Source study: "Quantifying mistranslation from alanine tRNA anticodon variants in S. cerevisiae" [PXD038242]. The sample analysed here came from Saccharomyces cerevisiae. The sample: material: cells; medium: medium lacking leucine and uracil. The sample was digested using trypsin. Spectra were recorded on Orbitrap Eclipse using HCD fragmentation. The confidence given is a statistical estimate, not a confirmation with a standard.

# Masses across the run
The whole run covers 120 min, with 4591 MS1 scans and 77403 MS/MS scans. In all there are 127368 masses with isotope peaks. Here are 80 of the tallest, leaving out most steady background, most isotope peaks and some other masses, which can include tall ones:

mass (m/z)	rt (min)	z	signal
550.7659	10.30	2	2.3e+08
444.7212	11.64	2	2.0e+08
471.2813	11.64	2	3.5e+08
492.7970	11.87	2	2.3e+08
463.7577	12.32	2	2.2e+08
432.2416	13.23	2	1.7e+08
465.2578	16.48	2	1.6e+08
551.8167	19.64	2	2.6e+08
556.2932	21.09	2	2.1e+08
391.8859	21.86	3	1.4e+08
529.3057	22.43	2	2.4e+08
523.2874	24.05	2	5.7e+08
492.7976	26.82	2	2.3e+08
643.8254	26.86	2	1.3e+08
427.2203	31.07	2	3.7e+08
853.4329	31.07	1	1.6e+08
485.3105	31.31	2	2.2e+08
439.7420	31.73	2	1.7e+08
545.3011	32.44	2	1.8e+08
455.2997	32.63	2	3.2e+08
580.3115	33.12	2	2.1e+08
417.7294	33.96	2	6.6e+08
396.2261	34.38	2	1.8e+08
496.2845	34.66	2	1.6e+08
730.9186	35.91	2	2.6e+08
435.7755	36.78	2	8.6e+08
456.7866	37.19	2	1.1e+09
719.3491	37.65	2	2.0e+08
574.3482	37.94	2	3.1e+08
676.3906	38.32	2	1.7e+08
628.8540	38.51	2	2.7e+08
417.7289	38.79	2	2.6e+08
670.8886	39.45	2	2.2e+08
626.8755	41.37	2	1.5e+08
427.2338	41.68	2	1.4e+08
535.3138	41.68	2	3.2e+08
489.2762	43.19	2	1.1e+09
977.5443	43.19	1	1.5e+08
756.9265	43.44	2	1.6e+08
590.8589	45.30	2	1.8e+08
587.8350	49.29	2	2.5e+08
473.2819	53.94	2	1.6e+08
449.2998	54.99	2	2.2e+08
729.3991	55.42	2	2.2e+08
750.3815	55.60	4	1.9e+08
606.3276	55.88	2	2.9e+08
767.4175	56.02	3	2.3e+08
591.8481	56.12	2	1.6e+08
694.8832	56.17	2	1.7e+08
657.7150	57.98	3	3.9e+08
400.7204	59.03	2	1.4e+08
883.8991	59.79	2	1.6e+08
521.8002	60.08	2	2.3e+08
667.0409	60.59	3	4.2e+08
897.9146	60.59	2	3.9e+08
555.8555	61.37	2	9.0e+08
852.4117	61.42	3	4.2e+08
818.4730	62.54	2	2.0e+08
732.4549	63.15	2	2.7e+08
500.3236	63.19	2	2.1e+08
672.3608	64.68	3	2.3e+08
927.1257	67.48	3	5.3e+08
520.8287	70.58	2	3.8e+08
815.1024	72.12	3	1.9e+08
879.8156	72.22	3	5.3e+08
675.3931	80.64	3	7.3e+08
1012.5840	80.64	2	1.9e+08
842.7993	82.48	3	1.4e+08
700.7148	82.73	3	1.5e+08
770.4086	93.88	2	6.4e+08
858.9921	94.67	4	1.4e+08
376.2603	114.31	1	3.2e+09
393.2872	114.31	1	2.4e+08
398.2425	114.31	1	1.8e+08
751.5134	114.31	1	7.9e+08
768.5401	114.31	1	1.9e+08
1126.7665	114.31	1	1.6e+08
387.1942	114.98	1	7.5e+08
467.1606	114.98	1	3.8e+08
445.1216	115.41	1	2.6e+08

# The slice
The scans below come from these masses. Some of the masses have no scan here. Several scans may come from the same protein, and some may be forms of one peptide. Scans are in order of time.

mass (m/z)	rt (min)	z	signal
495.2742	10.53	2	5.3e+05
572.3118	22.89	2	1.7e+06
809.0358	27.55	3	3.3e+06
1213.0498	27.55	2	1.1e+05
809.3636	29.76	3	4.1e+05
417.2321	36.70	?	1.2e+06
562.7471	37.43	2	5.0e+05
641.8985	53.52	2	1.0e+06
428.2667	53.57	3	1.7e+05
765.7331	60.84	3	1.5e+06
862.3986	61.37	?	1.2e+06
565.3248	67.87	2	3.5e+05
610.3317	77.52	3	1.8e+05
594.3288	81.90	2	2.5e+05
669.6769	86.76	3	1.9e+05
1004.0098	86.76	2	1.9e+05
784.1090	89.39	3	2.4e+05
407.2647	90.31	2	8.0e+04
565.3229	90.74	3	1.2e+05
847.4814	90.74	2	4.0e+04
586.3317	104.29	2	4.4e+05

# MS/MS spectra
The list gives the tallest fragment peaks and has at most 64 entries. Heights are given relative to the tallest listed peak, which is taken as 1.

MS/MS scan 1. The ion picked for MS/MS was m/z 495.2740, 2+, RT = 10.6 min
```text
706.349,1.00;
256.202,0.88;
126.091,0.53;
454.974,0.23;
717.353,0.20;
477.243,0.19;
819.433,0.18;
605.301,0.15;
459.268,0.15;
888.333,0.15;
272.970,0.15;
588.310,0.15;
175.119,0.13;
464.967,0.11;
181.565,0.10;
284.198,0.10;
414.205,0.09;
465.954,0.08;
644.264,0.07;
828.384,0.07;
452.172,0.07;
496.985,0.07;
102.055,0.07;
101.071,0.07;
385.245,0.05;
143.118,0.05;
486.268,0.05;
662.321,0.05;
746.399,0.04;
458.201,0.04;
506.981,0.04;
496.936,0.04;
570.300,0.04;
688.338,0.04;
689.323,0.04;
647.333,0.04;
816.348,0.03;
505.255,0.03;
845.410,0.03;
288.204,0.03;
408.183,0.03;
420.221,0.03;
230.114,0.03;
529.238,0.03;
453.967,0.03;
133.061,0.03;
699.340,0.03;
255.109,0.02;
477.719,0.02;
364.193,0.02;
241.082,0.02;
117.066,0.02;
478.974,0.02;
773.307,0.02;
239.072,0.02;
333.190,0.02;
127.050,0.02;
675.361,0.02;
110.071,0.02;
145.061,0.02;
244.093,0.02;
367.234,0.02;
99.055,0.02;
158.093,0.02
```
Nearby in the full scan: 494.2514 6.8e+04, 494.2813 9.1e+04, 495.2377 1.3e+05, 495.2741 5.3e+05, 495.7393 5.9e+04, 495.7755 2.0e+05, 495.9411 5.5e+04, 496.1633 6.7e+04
Best hit: K(+42.01)ITQGSGTR, high
Annotated peaks:
706.349: y7
256.202: a2
126.091: immonium K(ac)-NH3
477.243: y5
819.433: y8
605.301: y6
175.119: y1
284.198: b2
101.071: immonium Q
385.245: b3
143.118: a1
486.268: parent-H2O++
688.338: y7-H2O
689.323: y7-NH3
420.221: y4
230.114: int(TQ)
117.066: int(GS-CO)
333.190: y3
127.050: int(GS-H2O)
145.061: int(GS)
367.234: b3-H2O
158.093: y1-NH3

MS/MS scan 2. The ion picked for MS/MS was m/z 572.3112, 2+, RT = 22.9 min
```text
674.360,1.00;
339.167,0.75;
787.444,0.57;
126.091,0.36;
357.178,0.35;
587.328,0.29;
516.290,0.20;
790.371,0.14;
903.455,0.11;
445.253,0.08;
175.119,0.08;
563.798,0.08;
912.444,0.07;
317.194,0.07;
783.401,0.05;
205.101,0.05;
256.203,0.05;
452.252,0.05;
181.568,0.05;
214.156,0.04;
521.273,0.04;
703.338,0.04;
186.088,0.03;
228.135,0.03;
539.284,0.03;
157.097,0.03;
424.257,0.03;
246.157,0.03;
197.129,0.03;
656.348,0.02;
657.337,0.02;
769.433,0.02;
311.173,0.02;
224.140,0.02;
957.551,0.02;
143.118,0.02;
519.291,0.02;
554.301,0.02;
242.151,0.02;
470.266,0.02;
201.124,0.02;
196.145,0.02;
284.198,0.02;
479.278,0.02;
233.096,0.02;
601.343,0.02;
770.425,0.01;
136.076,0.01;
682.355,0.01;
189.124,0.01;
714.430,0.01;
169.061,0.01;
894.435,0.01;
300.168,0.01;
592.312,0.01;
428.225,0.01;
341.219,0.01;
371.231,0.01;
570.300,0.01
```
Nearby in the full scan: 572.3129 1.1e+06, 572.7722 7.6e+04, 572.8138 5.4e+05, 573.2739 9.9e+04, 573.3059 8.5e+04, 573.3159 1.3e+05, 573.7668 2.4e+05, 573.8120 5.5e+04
Best hit: EGK(+42.01)LSAAQAAR, high
Annotated peaks:
674.360: y7
339.167: b3-H2O
787.444: y8
126.091: immonium K(ac)-NH3
357.178: b3
587.328: y6
516.290: y5
445.253: y4
175.119: y1
563.798: parent-NH3++
317.194: y3
256.203: int(K(+42.01)L-CO)
452.252: b4-H2O
228.135: int(GK(+42.01))
539.284: b5-H2O
246.157: y2
656.348: y7-H2O
657.337: y7-NH3
769.433: y8-H2O
957.551: y9
143.118: immonium K(ac)
470.266: b4
201.124: int(LS)
284.198: int(K(+42.01)L)
479.278: y9++
770.425: y8-NH3
169.061: b2-H2O
300.168: y3-NH3
428.225: y4-NH3
341.219: int(GK(+42.01)L)
371.231: int(K(+42.01)LS)
570.300: y6-NH3

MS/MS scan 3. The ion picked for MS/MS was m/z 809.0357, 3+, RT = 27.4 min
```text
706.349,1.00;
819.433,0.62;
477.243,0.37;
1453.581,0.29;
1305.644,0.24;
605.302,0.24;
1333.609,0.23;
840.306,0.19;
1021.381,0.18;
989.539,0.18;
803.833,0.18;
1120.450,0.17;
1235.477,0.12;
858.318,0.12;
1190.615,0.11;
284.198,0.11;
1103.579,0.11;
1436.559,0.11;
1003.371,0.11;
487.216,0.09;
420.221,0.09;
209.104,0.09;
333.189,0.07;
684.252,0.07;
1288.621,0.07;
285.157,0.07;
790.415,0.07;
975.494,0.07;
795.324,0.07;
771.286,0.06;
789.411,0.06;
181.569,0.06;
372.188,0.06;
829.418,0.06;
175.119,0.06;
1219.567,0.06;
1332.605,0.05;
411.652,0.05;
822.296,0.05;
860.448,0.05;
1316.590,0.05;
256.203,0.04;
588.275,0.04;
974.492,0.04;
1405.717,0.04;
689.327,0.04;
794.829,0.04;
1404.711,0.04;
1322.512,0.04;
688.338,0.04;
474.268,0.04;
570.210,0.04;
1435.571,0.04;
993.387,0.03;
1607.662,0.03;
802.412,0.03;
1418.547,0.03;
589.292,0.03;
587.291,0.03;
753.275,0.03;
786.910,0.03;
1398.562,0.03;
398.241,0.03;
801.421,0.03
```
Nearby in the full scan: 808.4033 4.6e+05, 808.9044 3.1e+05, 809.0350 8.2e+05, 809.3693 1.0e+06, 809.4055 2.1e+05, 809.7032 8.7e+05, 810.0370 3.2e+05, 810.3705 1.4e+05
Compared with scan 1, the neutral mass is about 1435.55 Da heavier. The peaks in common include scan 1's y1, y3, y4, y5, y6, y7 and y8.
Best hit: AHSC(+57.02)NNSSYVDSNK(+42.01)ITQGSGTR, high
Annotated peaks:
706.349: y7
819.433: y8
477.243: y5
1305.644: y12
605.302: y6
840.306: b8-H2O
1021.381: b9
989.539: y9
803.833: b14++
1120.450: b10
1235.477: b11
858.318: b8
1190.615: y11
284.198: int(K(+42.01)I)
1103.579: y10
1436.559: b13
1003.371: b9-H2O
487.216: int(DSNK(+42.01))
420.221: y4
209.104: b2
333.189: y3
684.252: b6
1288.621: y12-NH3
285.157: int(NK(+42.01))
795.324: b14-NH3++
771.286: b7
372.188: int(SNK(+42.01))
175.119: y1
256.203: int(K(+42.01)I-CO)
588.275: y6-NH3
1405.717: y13 M+1
689.327: y7-NH3
794.829: b14-H2O++
1404.711: y13
1322.512: b12
688.338: y7-H2O
570.210: b5
993.387: a9
802.412: y8-NH3
1418.547: b13-H2O
587.291: y6-H2O
753.275: b7-H2O
398.241: int(NK(+42.01)I)
801.421: y8-H2O

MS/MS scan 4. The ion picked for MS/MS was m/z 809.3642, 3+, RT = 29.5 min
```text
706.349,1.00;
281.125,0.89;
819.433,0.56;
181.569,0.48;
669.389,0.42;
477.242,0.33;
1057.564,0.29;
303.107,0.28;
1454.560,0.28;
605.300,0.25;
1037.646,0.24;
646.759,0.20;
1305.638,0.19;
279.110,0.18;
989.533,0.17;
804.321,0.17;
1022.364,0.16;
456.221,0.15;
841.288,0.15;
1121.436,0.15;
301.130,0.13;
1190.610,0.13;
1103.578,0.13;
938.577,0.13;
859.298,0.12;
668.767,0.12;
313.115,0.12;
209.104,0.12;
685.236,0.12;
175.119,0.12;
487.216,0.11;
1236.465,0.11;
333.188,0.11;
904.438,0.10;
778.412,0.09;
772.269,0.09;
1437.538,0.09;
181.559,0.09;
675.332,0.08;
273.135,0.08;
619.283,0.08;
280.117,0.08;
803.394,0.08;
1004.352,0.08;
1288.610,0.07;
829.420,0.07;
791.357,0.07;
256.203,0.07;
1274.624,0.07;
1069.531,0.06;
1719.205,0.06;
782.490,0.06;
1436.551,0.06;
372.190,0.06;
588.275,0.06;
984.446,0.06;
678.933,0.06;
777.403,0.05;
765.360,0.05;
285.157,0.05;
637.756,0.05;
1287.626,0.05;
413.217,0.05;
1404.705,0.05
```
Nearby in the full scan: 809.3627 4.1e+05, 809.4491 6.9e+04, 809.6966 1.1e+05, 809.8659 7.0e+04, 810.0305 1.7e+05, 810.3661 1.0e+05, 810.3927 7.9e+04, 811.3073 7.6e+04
Best hit: AHSC(+57.02)NN(+0.98)SSYVDSNK(+42.01)ITQGSGTR, low or AHSC(+57.02)N(+0.98)NSSYVDSNK(+42.01)ITQGSGTR, low
Annotated peaks under the best match:
706.349: y7
819.433: y8
477.242: y5
605.300: y6
1305.638: y12
989.533: y9
804.321: b14++
1022.364: b9
841.288: b8-H2O
1121.436: b10
1190.610: y11
1103.578: y10
859.298: b8
209.104: b2
685.236: b6
175.119: y1
487.216: int(DSNK(+42.01))
1236.465: b11
333.188: y3
772.269: b7
1437.538: b13
1004.352: b9-H2O
1288.610: y12-NH3
372.190: int(SNK(+42.01))
588.275: y6-NH3
285.157: int(NK(+42.01))
1287.626: y12-H2O
1404.705: y13

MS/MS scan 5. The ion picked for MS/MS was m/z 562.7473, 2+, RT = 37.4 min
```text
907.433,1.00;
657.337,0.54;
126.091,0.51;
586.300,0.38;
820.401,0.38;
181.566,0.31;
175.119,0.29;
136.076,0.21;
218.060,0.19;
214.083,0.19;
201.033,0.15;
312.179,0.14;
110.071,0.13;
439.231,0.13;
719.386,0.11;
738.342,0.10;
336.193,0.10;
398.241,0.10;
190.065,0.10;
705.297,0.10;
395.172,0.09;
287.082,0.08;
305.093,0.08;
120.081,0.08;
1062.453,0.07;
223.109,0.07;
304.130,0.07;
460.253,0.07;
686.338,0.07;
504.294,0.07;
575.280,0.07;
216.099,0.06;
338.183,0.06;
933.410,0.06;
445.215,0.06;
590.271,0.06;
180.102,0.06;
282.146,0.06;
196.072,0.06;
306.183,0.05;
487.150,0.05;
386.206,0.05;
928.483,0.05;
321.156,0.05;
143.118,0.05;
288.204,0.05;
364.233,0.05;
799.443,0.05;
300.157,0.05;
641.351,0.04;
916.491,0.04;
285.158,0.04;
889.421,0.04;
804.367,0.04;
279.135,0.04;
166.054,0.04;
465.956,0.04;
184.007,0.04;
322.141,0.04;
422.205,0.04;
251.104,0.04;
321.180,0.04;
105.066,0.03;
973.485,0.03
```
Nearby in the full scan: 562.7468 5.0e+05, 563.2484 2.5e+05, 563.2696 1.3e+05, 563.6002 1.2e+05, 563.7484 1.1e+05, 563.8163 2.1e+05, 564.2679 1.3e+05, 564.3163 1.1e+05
Best hit: GC(+57.02)SYAFTYR, high
Annotated peaks:
907.433: y7
657.337: y5
586.300: y4
820.401: y6
175.119: y1
136.076: immonium Y
218.060: b2
439.231: y3
190.065: a2
287.082: b3-H2O
305.093: b3
120.081: immonium F
223.109: int(SY-CO)
304.130: int(SYA-H2O)
338.183: y2
445.215: y7-H2O++
321.156: y2-NH3
889.421: y7-H2O
322.141: int(SYA)
422.205: y3-NH3
251.104: int(SY)

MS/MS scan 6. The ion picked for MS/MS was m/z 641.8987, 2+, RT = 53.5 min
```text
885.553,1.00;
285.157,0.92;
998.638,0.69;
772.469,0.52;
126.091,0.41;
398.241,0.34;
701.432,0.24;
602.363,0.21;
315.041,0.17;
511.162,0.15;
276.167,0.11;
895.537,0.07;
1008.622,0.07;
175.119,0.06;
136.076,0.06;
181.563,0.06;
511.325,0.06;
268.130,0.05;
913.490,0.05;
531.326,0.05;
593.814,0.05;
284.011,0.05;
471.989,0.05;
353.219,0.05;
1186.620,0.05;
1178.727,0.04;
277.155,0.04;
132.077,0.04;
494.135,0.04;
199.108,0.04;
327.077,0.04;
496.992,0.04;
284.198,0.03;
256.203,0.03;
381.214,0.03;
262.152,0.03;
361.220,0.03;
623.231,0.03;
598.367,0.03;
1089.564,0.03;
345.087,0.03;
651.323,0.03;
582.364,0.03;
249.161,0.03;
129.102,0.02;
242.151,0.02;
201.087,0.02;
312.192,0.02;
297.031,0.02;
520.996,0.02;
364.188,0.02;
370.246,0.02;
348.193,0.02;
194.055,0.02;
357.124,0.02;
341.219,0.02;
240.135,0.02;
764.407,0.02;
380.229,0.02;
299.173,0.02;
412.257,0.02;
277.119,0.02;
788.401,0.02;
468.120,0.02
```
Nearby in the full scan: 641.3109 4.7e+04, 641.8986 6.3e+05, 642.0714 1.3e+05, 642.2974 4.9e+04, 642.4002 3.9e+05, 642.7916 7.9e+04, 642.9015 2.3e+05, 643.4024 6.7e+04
Best hit: NK(+42.01)ILAVAK(+42.01)VSR, fairly high
Annotated peaks:
885.553: y8
285.157: b2
998.638: y9
772.469: y7
126.091: immonium K(ac)-NH3
398.241: b3
701.432: y6
602.363: y5
175.119: y1
511.325: b4
268.130: b2-NH3
531.326: y4
284.198: int(K(+42.01)I)
256.203: int(K(+42.01)I-CO)
381.214: b3-NH3
262.152: y2
361.220: y3
582.364: b5
242.151: int(AK(+42.01))
370.246: a3
341.219: b6++
380.229: b3-H2O
412.257: int(AVAK(+42.01))

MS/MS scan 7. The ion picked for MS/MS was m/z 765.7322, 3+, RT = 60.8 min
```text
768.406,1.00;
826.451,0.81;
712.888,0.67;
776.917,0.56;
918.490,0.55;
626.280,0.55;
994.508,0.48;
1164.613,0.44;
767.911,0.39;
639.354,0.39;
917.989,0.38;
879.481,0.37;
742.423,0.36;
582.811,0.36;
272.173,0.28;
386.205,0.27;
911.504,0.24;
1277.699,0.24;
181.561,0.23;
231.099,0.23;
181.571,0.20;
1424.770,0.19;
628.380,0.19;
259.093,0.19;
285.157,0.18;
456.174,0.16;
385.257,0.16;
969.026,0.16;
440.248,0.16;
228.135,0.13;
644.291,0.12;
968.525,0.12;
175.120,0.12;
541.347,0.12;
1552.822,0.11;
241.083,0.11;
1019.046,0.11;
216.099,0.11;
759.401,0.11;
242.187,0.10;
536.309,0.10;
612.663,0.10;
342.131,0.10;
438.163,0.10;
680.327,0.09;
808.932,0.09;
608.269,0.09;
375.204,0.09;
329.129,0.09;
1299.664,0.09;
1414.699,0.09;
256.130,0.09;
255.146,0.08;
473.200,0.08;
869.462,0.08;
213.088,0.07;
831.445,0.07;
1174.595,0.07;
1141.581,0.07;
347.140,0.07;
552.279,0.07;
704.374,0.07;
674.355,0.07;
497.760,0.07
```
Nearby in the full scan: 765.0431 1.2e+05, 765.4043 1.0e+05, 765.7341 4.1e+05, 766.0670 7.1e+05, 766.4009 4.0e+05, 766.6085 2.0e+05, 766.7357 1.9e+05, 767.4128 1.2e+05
Best hit: EETNK(+42.01)VQFLK(+42.01)DHNSGVLPR, fairly high
Annotated peaks:
768.406: y13-NH3++
826.451: y14++
712.888: y12++
776.917: y13++
626.280: b5-H2O
994.508: y9
1164.613: y10
767.911: y13-H2O++
639.354: y11++
879.481: y8
742.423: y7
582.811: y10++
272.173: y2
386.205: int(TNK(+42.01))
911.504: y15++
1277.699: y11
231.099: a2
1424.770: y12
628.380: y6
259.093: b2
285.157: int(NK(+42.01))
456.174: b4-H2O
385.257: y3
969.026: y16++ M+1
440.248: y8++
228.135: int(VQ)
644.291: b5
968.525: y16++
175.120: y1
541.347: y5
1552.822: y13
241.083: b2-H2O
1019.046: y17++
216.099: int(TN)
342.131: b3-H2O
375.204: int(VQF)
255.146: y2-NH3
704.374: y12-NH3++
497.760: y9++

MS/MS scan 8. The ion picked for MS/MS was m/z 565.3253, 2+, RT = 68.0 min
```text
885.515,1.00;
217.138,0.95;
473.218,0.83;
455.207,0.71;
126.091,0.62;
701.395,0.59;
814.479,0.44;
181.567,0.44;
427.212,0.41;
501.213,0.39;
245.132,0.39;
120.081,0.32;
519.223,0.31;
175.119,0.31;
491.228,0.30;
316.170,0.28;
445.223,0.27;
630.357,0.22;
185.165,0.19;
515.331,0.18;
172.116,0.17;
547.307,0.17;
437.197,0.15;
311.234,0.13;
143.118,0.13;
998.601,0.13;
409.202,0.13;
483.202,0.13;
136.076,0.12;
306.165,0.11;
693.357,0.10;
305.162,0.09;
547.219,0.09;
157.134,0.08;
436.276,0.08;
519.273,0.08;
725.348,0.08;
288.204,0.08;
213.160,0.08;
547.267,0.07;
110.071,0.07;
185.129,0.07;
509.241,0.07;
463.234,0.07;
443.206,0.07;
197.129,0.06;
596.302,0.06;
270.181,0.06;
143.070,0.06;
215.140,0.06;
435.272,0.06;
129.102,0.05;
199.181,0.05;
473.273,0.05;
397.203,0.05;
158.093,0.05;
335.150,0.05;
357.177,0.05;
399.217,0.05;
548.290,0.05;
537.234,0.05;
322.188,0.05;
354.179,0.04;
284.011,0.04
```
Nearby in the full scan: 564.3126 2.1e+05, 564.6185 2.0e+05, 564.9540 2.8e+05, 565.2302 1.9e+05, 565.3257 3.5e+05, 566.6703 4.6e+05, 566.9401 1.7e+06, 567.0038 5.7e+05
Best hit: MLALADNILR, high
Annotated peaks:
885.515: y8
217.138: a2
701.395: y6
814.479: y7
245.132: b2
175.119: y1
316.170: b3
630.357: y5
515.331: y4
998.601: y9
288.204: y2
158.093: y1-NH3

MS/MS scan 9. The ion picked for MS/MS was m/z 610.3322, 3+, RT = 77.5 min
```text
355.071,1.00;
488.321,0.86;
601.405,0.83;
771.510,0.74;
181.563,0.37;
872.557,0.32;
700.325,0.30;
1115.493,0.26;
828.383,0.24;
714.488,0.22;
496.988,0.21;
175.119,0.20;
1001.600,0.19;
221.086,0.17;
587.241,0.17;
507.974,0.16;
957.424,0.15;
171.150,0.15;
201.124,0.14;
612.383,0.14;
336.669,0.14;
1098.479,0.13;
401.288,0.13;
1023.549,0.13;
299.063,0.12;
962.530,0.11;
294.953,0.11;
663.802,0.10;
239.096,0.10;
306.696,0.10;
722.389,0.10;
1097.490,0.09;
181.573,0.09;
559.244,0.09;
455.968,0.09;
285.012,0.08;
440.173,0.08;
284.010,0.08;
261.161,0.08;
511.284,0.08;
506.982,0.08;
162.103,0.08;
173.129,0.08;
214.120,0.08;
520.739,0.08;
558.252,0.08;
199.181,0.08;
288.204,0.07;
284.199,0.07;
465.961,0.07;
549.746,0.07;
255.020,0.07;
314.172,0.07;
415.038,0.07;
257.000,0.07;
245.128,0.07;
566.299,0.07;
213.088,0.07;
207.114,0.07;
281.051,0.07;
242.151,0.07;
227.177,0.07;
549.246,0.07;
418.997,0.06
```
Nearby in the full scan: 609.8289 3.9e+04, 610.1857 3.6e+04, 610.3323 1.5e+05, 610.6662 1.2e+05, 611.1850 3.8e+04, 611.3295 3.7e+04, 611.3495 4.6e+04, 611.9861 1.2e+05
Best hit: AAC(+57.02)HFLQETGLLSIIR, high
Annotated peaks:
488.321: y4
601.405: y5
771.510: y7
872.557: y8
700.325: b6
1115.493: b10
828.383: b7
714.488: y6
175.119: y1
1001.600: y9
587.241: b5
957.424: b8
201.124: int(LS)
1098.479: b10-NH3
401.288: y3
1097.490: b10-H2O
559.244: a5
440.173: b4
261.161: int(FL)
173.129: int(LS-CO)
520.739: b9-H2O++
558.252: b10++
199.181: int(LL-CO)
288.204: y2
284.199: int(GLL)
549.746: b10-H2O++ M+1
242.151: int(LQ)
227.177: int(LL)
549.246: b10-H2O++

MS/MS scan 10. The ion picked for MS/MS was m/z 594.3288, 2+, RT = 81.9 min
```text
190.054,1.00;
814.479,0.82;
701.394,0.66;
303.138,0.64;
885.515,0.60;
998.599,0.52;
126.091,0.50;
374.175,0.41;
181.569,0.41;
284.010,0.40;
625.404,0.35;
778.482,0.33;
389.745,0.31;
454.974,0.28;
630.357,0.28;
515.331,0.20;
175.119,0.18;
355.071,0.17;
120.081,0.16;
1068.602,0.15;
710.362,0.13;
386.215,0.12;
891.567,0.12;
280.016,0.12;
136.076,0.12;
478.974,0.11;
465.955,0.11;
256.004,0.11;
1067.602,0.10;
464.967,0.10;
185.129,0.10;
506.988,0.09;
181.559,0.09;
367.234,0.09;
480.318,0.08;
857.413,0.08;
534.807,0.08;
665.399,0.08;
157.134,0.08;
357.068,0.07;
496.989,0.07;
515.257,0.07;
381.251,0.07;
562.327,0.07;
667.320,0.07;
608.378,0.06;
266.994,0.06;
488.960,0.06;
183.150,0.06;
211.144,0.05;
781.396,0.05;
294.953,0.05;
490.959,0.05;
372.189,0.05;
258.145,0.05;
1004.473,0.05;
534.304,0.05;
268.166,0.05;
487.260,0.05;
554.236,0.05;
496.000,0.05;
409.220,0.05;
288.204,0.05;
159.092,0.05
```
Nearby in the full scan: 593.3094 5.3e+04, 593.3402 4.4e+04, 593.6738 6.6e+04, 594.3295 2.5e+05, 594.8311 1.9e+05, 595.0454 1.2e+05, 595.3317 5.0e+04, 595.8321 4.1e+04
Compared with scan 8, this peptide measures about 58.01 Da heavier. Shared peaks include that scan's y1, y2, y4, y5, y6, y7, y8 and y9. Moved by the same mass: that scan's b2 to 303.138, b3 to 374.175.
Best hit: (+42.01)-M(+15.99)LALADNILR, high
Annotated peaks:
190.054: b1
814.479: y7
701.394: y6
303.138: b2
885.515: y8
998.599: y9
374.175: b3
630.357: y5
515.331: y4
175.119: y1
185.129: int(LA)
157.134: int(LA-CO)
562.327: parent-CH4SO++
487.260: b4
288.204: y2

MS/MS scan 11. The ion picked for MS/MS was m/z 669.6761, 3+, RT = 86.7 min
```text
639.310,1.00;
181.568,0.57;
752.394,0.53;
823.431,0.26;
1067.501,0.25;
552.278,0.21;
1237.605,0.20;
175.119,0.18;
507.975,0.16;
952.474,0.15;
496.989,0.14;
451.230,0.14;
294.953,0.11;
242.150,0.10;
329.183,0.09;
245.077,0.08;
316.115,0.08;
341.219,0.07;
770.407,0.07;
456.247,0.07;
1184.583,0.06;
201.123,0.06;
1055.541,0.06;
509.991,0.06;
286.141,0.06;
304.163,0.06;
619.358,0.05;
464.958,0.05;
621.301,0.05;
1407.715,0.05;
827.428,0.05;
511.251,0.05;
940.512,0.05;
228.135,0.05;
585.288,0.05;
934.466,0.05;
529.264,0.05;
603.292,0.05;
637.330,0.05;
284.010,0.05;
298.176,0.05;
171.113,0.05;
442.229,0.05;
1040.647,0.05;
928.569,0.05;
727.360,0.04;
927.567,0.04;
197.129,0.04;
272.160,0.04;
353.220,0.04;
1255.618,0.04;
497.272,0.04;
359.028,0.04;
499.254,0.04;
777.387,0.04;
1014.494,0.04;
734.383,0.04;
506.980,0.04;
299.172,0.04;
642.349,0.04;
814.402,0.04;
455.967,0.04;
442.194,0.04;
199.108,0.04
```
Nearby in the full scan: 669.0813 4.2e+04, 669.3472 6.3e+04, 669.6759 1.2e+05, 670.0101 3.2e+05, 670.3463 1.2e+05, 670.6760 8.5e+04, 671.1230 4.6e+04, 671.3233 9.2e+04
Best hit: GALSNGVK(+43.01)GLDEALSTFER, fairly high
Annotated peaks:
639.310: y5
752.394: y6
823.431: y7
1067.501: y9
552.278: y4
1237.605: y11
175.119: y1
952.474: y8
451.230: y3
242.150: b3
329.183: b4
245.077: int(DE)
316.115: int(DEA)
770.407: b8
1184.583: b12
201.123: int(LS)
1055.541: b11
286.141: int(GLD)
304.163: y2
621.301: y5-H2O
827.428: b9
940.512: b10
934.466: y8-H2O
171.113: int(GL)
272.160: int(ALS)
1255.618: b13
734.383: y6-H2O

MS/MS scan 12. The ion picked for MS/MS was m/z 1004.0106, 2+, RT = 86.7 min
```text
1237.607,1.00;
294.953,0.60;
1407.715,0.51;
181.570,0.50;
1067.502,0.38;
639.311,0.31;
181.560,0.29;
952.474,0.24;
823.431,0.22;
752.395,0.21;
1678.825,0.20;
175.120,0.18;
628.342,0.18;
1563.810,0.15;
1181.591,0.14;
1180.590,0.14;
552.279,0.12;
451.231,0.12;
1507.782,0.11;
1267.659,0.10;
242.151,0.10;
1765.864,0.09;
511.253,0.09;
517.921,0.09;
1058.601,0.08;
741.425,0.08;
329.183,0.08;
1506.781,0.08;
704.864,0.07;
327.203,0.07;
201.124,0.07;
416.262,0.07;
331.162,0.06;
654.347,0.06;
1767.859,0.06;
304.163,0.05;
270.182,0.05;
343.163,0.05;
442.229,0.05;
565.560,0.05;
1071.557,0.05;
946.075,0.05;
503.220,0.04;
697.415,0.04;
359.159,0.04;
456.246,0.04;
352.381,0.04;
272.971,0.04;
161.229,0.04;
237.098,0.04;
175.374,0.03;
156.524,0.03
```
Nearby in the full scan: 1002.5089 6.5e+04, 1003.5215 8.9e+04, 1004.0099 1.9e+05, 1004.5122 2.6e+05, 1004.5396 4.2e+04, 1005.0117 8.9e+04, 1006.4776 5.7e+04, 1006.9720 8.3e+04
The same neutral mass as scan 11, at another charge and at about the same time. Shared peaks include scan 11's y3, y4, y5, y6, y7, y8, y9 and y11.
Best hit: GALSNGVK(+43.01)GLDEALSTFER, fairly high
Annotated peaks:
1237.607: y11
1067.502: y9
639.311: y5
952.474: y8
823.431: y7
752.395: y6
175.120: y1
1181.591: y10 M+1
1180.590: y10
552.279: y4
451.231: y3
1507.782: y13
242.151: b3
1765.864: y16
329.183: b4
704.864: y12++
201.124: int(LS)
304.163: y2

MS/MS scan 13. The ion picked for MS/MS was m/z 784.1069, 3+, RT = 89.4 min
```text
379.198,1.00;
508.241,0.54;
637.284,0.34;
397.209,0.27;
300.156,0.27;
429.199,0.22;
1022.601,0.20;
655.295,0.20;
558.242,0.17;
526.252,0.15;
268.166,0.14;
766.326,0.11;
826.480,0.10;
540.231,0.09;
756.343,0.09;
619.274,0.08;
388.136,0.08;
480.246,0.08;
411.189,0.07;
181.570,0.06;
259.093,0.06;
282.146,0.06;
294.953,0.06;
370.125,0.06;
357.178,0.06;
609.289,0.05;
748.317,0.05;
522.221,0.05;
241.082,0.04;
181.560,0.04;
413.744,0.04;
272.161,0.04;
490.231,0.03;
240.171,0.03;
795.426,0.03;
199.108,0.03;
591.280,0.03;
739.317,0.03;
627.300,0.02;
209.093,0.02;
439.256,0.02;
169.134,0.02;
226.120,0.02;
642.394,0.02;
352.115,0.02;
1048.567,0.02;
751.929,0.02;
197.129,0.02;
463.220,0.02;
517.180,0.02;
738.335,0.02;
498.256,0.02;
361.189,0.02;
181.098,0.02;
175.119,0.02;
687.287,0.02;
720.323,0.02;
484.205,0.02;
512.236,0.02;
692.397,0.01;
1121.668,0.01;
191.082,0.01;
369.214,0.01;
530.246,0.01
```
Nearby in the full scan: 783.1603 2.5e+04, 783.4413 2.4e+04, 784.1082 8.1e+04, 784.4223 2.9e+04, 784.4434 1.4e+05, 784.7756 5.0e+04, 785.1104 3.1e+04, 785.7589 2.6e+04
Best hit: DAK(+42.01)PIEVLGTYVPVPSPVTK(+42.01)R, very low
Annotated peaks:
1022.601: y9
826.480: y7
357.178: b3
413.744: y7++
795.426: b7
642.394: y5
1048.567: b10-H2O
175.119: y1
1121.668: y10

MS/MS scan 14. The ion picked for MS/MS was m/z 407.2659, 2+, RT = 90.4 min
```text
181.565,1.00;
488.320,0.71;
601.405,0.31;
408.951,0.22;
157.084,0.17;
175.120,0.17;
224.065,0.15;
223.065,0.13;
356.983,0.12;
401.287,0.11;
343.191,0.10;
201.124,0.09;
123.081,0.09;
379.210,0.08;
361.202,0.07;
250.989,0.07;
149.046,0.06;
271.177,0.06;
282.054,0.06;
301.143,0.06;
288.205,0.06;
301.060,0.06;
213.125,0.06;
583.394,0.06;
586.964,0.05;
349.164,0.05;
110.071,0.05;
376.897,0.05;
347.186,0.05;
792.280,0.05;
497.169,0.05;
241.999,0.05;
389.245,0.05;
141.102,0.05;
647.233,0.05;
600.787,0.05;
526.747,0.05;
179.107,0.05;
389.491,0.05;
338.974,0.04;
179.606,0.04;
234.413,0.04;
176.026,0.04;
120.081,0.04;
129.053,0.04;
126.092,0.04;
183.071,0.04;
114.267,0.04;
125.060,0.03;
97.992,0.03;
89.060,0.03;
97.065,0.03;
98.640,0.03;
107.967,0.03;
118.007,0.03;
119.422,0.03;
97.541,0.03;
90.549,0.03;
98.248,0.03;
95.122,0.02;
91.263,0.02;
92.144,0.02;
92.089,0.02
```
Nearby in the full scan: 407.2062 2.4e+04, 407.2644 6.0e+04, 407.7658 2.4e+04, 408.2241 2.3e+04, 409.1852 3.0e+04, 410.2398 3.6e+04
Compared with scan 9, this peptide measures about 1015.46 Da lighter. The peaks in common include scan 9's y1, y2, y3, y4 and y5.
Best hit: (+42.01)-GLLSIIR, medium or (+42.01)-GLISLLR, very low
Mass alone cannot separate the I and L versions.
Annotated peaks under the best match:
488.320: y4
601.405: y5
175.120: y1
401.287: y3
271.177: y2-NH3
288.205: y2
213.125: b2
583.394: y5-H2O

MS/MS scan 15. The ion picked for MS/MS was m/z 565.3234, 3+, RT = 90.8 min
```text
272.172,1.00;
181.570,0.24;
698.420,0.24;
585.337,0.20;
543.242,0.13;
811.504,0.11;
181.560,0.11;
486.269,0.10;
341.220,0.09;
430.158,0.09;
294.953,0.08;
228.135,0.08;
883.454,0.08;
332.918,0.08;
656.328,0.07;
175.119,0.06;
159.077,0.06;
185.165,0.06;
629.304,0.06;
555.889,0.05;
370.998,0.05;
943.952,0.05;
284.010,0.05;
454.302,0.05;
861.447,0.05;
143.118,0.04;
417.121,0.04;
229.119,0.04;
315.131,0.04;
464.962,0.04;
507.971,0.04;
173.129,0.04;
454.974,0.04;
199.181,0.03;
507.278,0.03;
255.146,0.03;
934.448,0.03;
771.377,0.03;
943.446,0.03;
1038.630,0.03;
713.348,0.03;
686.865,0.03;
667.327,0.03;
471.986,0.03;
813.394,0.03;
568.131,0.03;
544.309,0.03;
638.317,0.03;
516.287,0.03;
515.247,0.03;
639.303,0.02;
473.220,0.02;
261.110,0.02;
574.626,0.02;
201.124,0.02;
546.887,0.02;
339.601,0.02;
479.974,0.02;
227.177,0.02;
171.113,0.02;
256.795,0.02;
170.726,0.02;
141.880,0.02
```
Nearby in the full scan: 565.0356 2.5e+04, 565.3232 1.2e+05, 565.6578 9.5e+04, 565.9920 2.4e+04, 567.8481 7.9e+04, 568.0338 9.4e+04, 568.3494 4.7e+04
Best hit: DAQDLIGK(+42.01)ILVVDPR, high
Annotated peaks:
272.172: y2
698.420: y6
585.337: y5
543.242: b5
811.504: y7
486.269: y4
341.220: int(IGK(+42.01))
430.158: b4
228.135: int(GK(+42.01))
883.454: b8
656.328: b6
175.119: y1
159.077: a2
454.302: int(LIGK(+42.01))
143.118: immonium K(ac)
229.119: int(DL)
315.131: b3
199.181: int(LI-CO)
255.146: y2-NH3
1038.630: y9
713.348: b7
638.317: b6-H2O
515.247: a5
639.303: b6-NH3
201.124: int(DL-CO)
227.177: int(LI)
171.113: int(IG)

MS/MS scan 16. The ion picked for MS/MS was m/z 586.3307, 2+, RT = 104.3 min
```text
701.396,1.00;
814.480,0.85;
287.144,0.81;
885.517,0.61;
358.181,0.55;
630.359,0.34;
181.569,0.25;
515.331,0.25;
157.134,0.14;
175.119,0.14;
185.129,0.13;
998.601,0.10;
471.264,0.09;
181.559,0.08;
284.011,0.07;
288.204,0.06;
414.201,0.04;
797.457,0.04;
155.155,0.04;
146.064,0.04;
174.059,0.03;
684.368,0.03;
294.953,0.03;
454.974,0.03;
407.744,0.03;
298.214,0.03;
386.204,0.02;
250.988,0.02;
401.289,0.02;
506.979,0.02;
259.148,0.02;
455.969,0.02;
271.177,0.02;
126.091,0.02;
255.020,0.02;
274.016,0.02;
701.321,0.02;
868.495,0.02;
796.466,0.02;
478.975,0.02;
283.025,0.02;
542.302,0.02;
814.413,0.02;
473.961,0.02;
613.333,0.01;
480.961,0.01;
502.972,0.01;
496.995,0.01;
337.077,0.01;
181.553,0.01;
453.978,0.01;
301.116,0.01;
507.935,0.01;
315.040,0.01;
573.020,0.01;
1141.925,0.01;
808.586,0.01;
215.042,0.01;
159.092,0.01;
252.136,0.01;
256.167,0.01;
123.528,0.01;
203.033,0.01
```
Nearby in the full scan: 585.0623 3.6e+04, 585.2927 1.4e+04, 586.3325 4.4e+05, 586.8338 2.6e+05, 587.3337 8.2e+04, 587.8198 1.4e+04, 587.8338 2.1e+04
Against scan 10, this peptide measures about 16.00 Da lighter. Shared peaks include scan 10's y1, y2, y4, y5, y6, y7, y8 and y9. Shifted by that mass: that scan's b1 to 174.059, b2 to 287.144, b3 to 358.181, b4 to 471.264.
Best hit: (+42.01)-MLALADNILR, high
Annotated peaks:
701.396: y6
814.480: y7
287.144: b2
885.517: y8
358.181: b3
630.359: y5
515.331: y4
157.134: int(LA-CO)
175.119: y1
185.129: int(LA)
998.601: y9
471.264: b4
288.204: y2
414.201: int(LADN)
797.457: y7-NH3
146.064: a1
174.059: b1
684.368: y6-NH3
407.744: y7++
298.214: int(LAL)
401.289: y3
259.148: a2
271.177: y2-NH3
868.495: y8-NH3
796.466: y7-H2O
542.302: b5
613.333: y5-NH3
301.116: int(ADN)
256.167: int(ALA)

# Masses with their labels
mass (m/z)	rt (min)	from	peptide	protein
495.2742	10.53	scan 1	K(+42.01)ITQGSGTR	NCE102
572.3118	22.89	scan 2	EGK(+42.01)LSAAQAAR	CMP2
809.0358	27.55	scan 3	AHSC(+57.02)NNSSYVDSNK(+42.01)ITQGSGTR	NCE102
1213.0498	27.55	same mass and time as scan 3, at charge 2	AHSC(+57.02)NNSSYVDSNK(+42.01)ITQGSGTR	NCE102
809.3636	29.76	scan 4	AHSC(+57.02)NN(+0.98)SSYVDSNK(+42.01)ITQGSGTR (uncertain)	NCE102
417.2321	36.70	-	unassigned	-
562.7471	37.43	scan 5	GC(+57.02)SYAFTYR	CMP2
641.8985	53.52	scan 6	NK(+42.01)ILAVAK(+42.01)VSR	CMP2
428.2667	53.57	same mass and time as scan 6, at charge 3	NK(+42.01)ILAVAK(+42.01)VSR	CMP2
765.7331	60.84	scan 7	EETNK(+42.01)VQFLK(+42.01)DHNSGVLPR	CMP2
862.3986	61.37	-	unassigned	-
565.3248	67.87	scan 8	MLALADNILR	NCE102
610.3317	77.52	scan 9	AAC(+57.02)HFLQETGLLSIIR	CMP2
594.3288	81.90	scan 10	(+42.01)-M(+15.99)LALADNILR	NCE102
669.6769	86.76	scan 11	GALSNGVK(+43.01)GLDEALSTFER	CMP2
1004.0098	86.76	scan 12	GALSNGVK(+43.01)GLDEALSTFER	CMP2
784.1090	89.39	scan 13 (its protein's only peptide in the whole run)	DAK(+42.01)PIEVLGTYVPVPSPVTK(+42.01)R (only a guess)	MRPS16, if the peptide is right (rests on one peptide)
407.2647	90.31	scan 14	(+42.01)-GLLSIIR (I or L uncertain)	CMP2 (or a close relative)
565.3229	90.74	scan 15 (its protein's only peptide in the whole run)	DAQDLIGK(+42.01)ILVVDPR	KCC4 (rests on one peptide)
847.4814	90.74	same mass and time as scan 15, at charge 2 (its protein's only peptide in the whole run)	DAQDLIGK(+42.01)ILVVDPR	KCC4 (rests on one peptide)
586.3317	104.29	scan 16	(+42.01)-MLALADNILR	NCE102

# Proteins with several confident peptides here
- Scans 1, 3, 4, 8, 10 and 16: 3 peptides of Non-classical export protein 2 (NCE102, Q12207). These scans cover residues 1-10 and 95-116 of its 173 residues.
- Scans 2, 5, 6, 7, 9, 11, 12 and 14: 7 peptides of Serine/threonine-protein phosphatase 2B catalytic subunit A2 (CMP2, P14747). These scans cover residues 107-117, 333-357, 507-517 and 524-561 of its 604 residues. 1 of the peptides could also come from a close relative.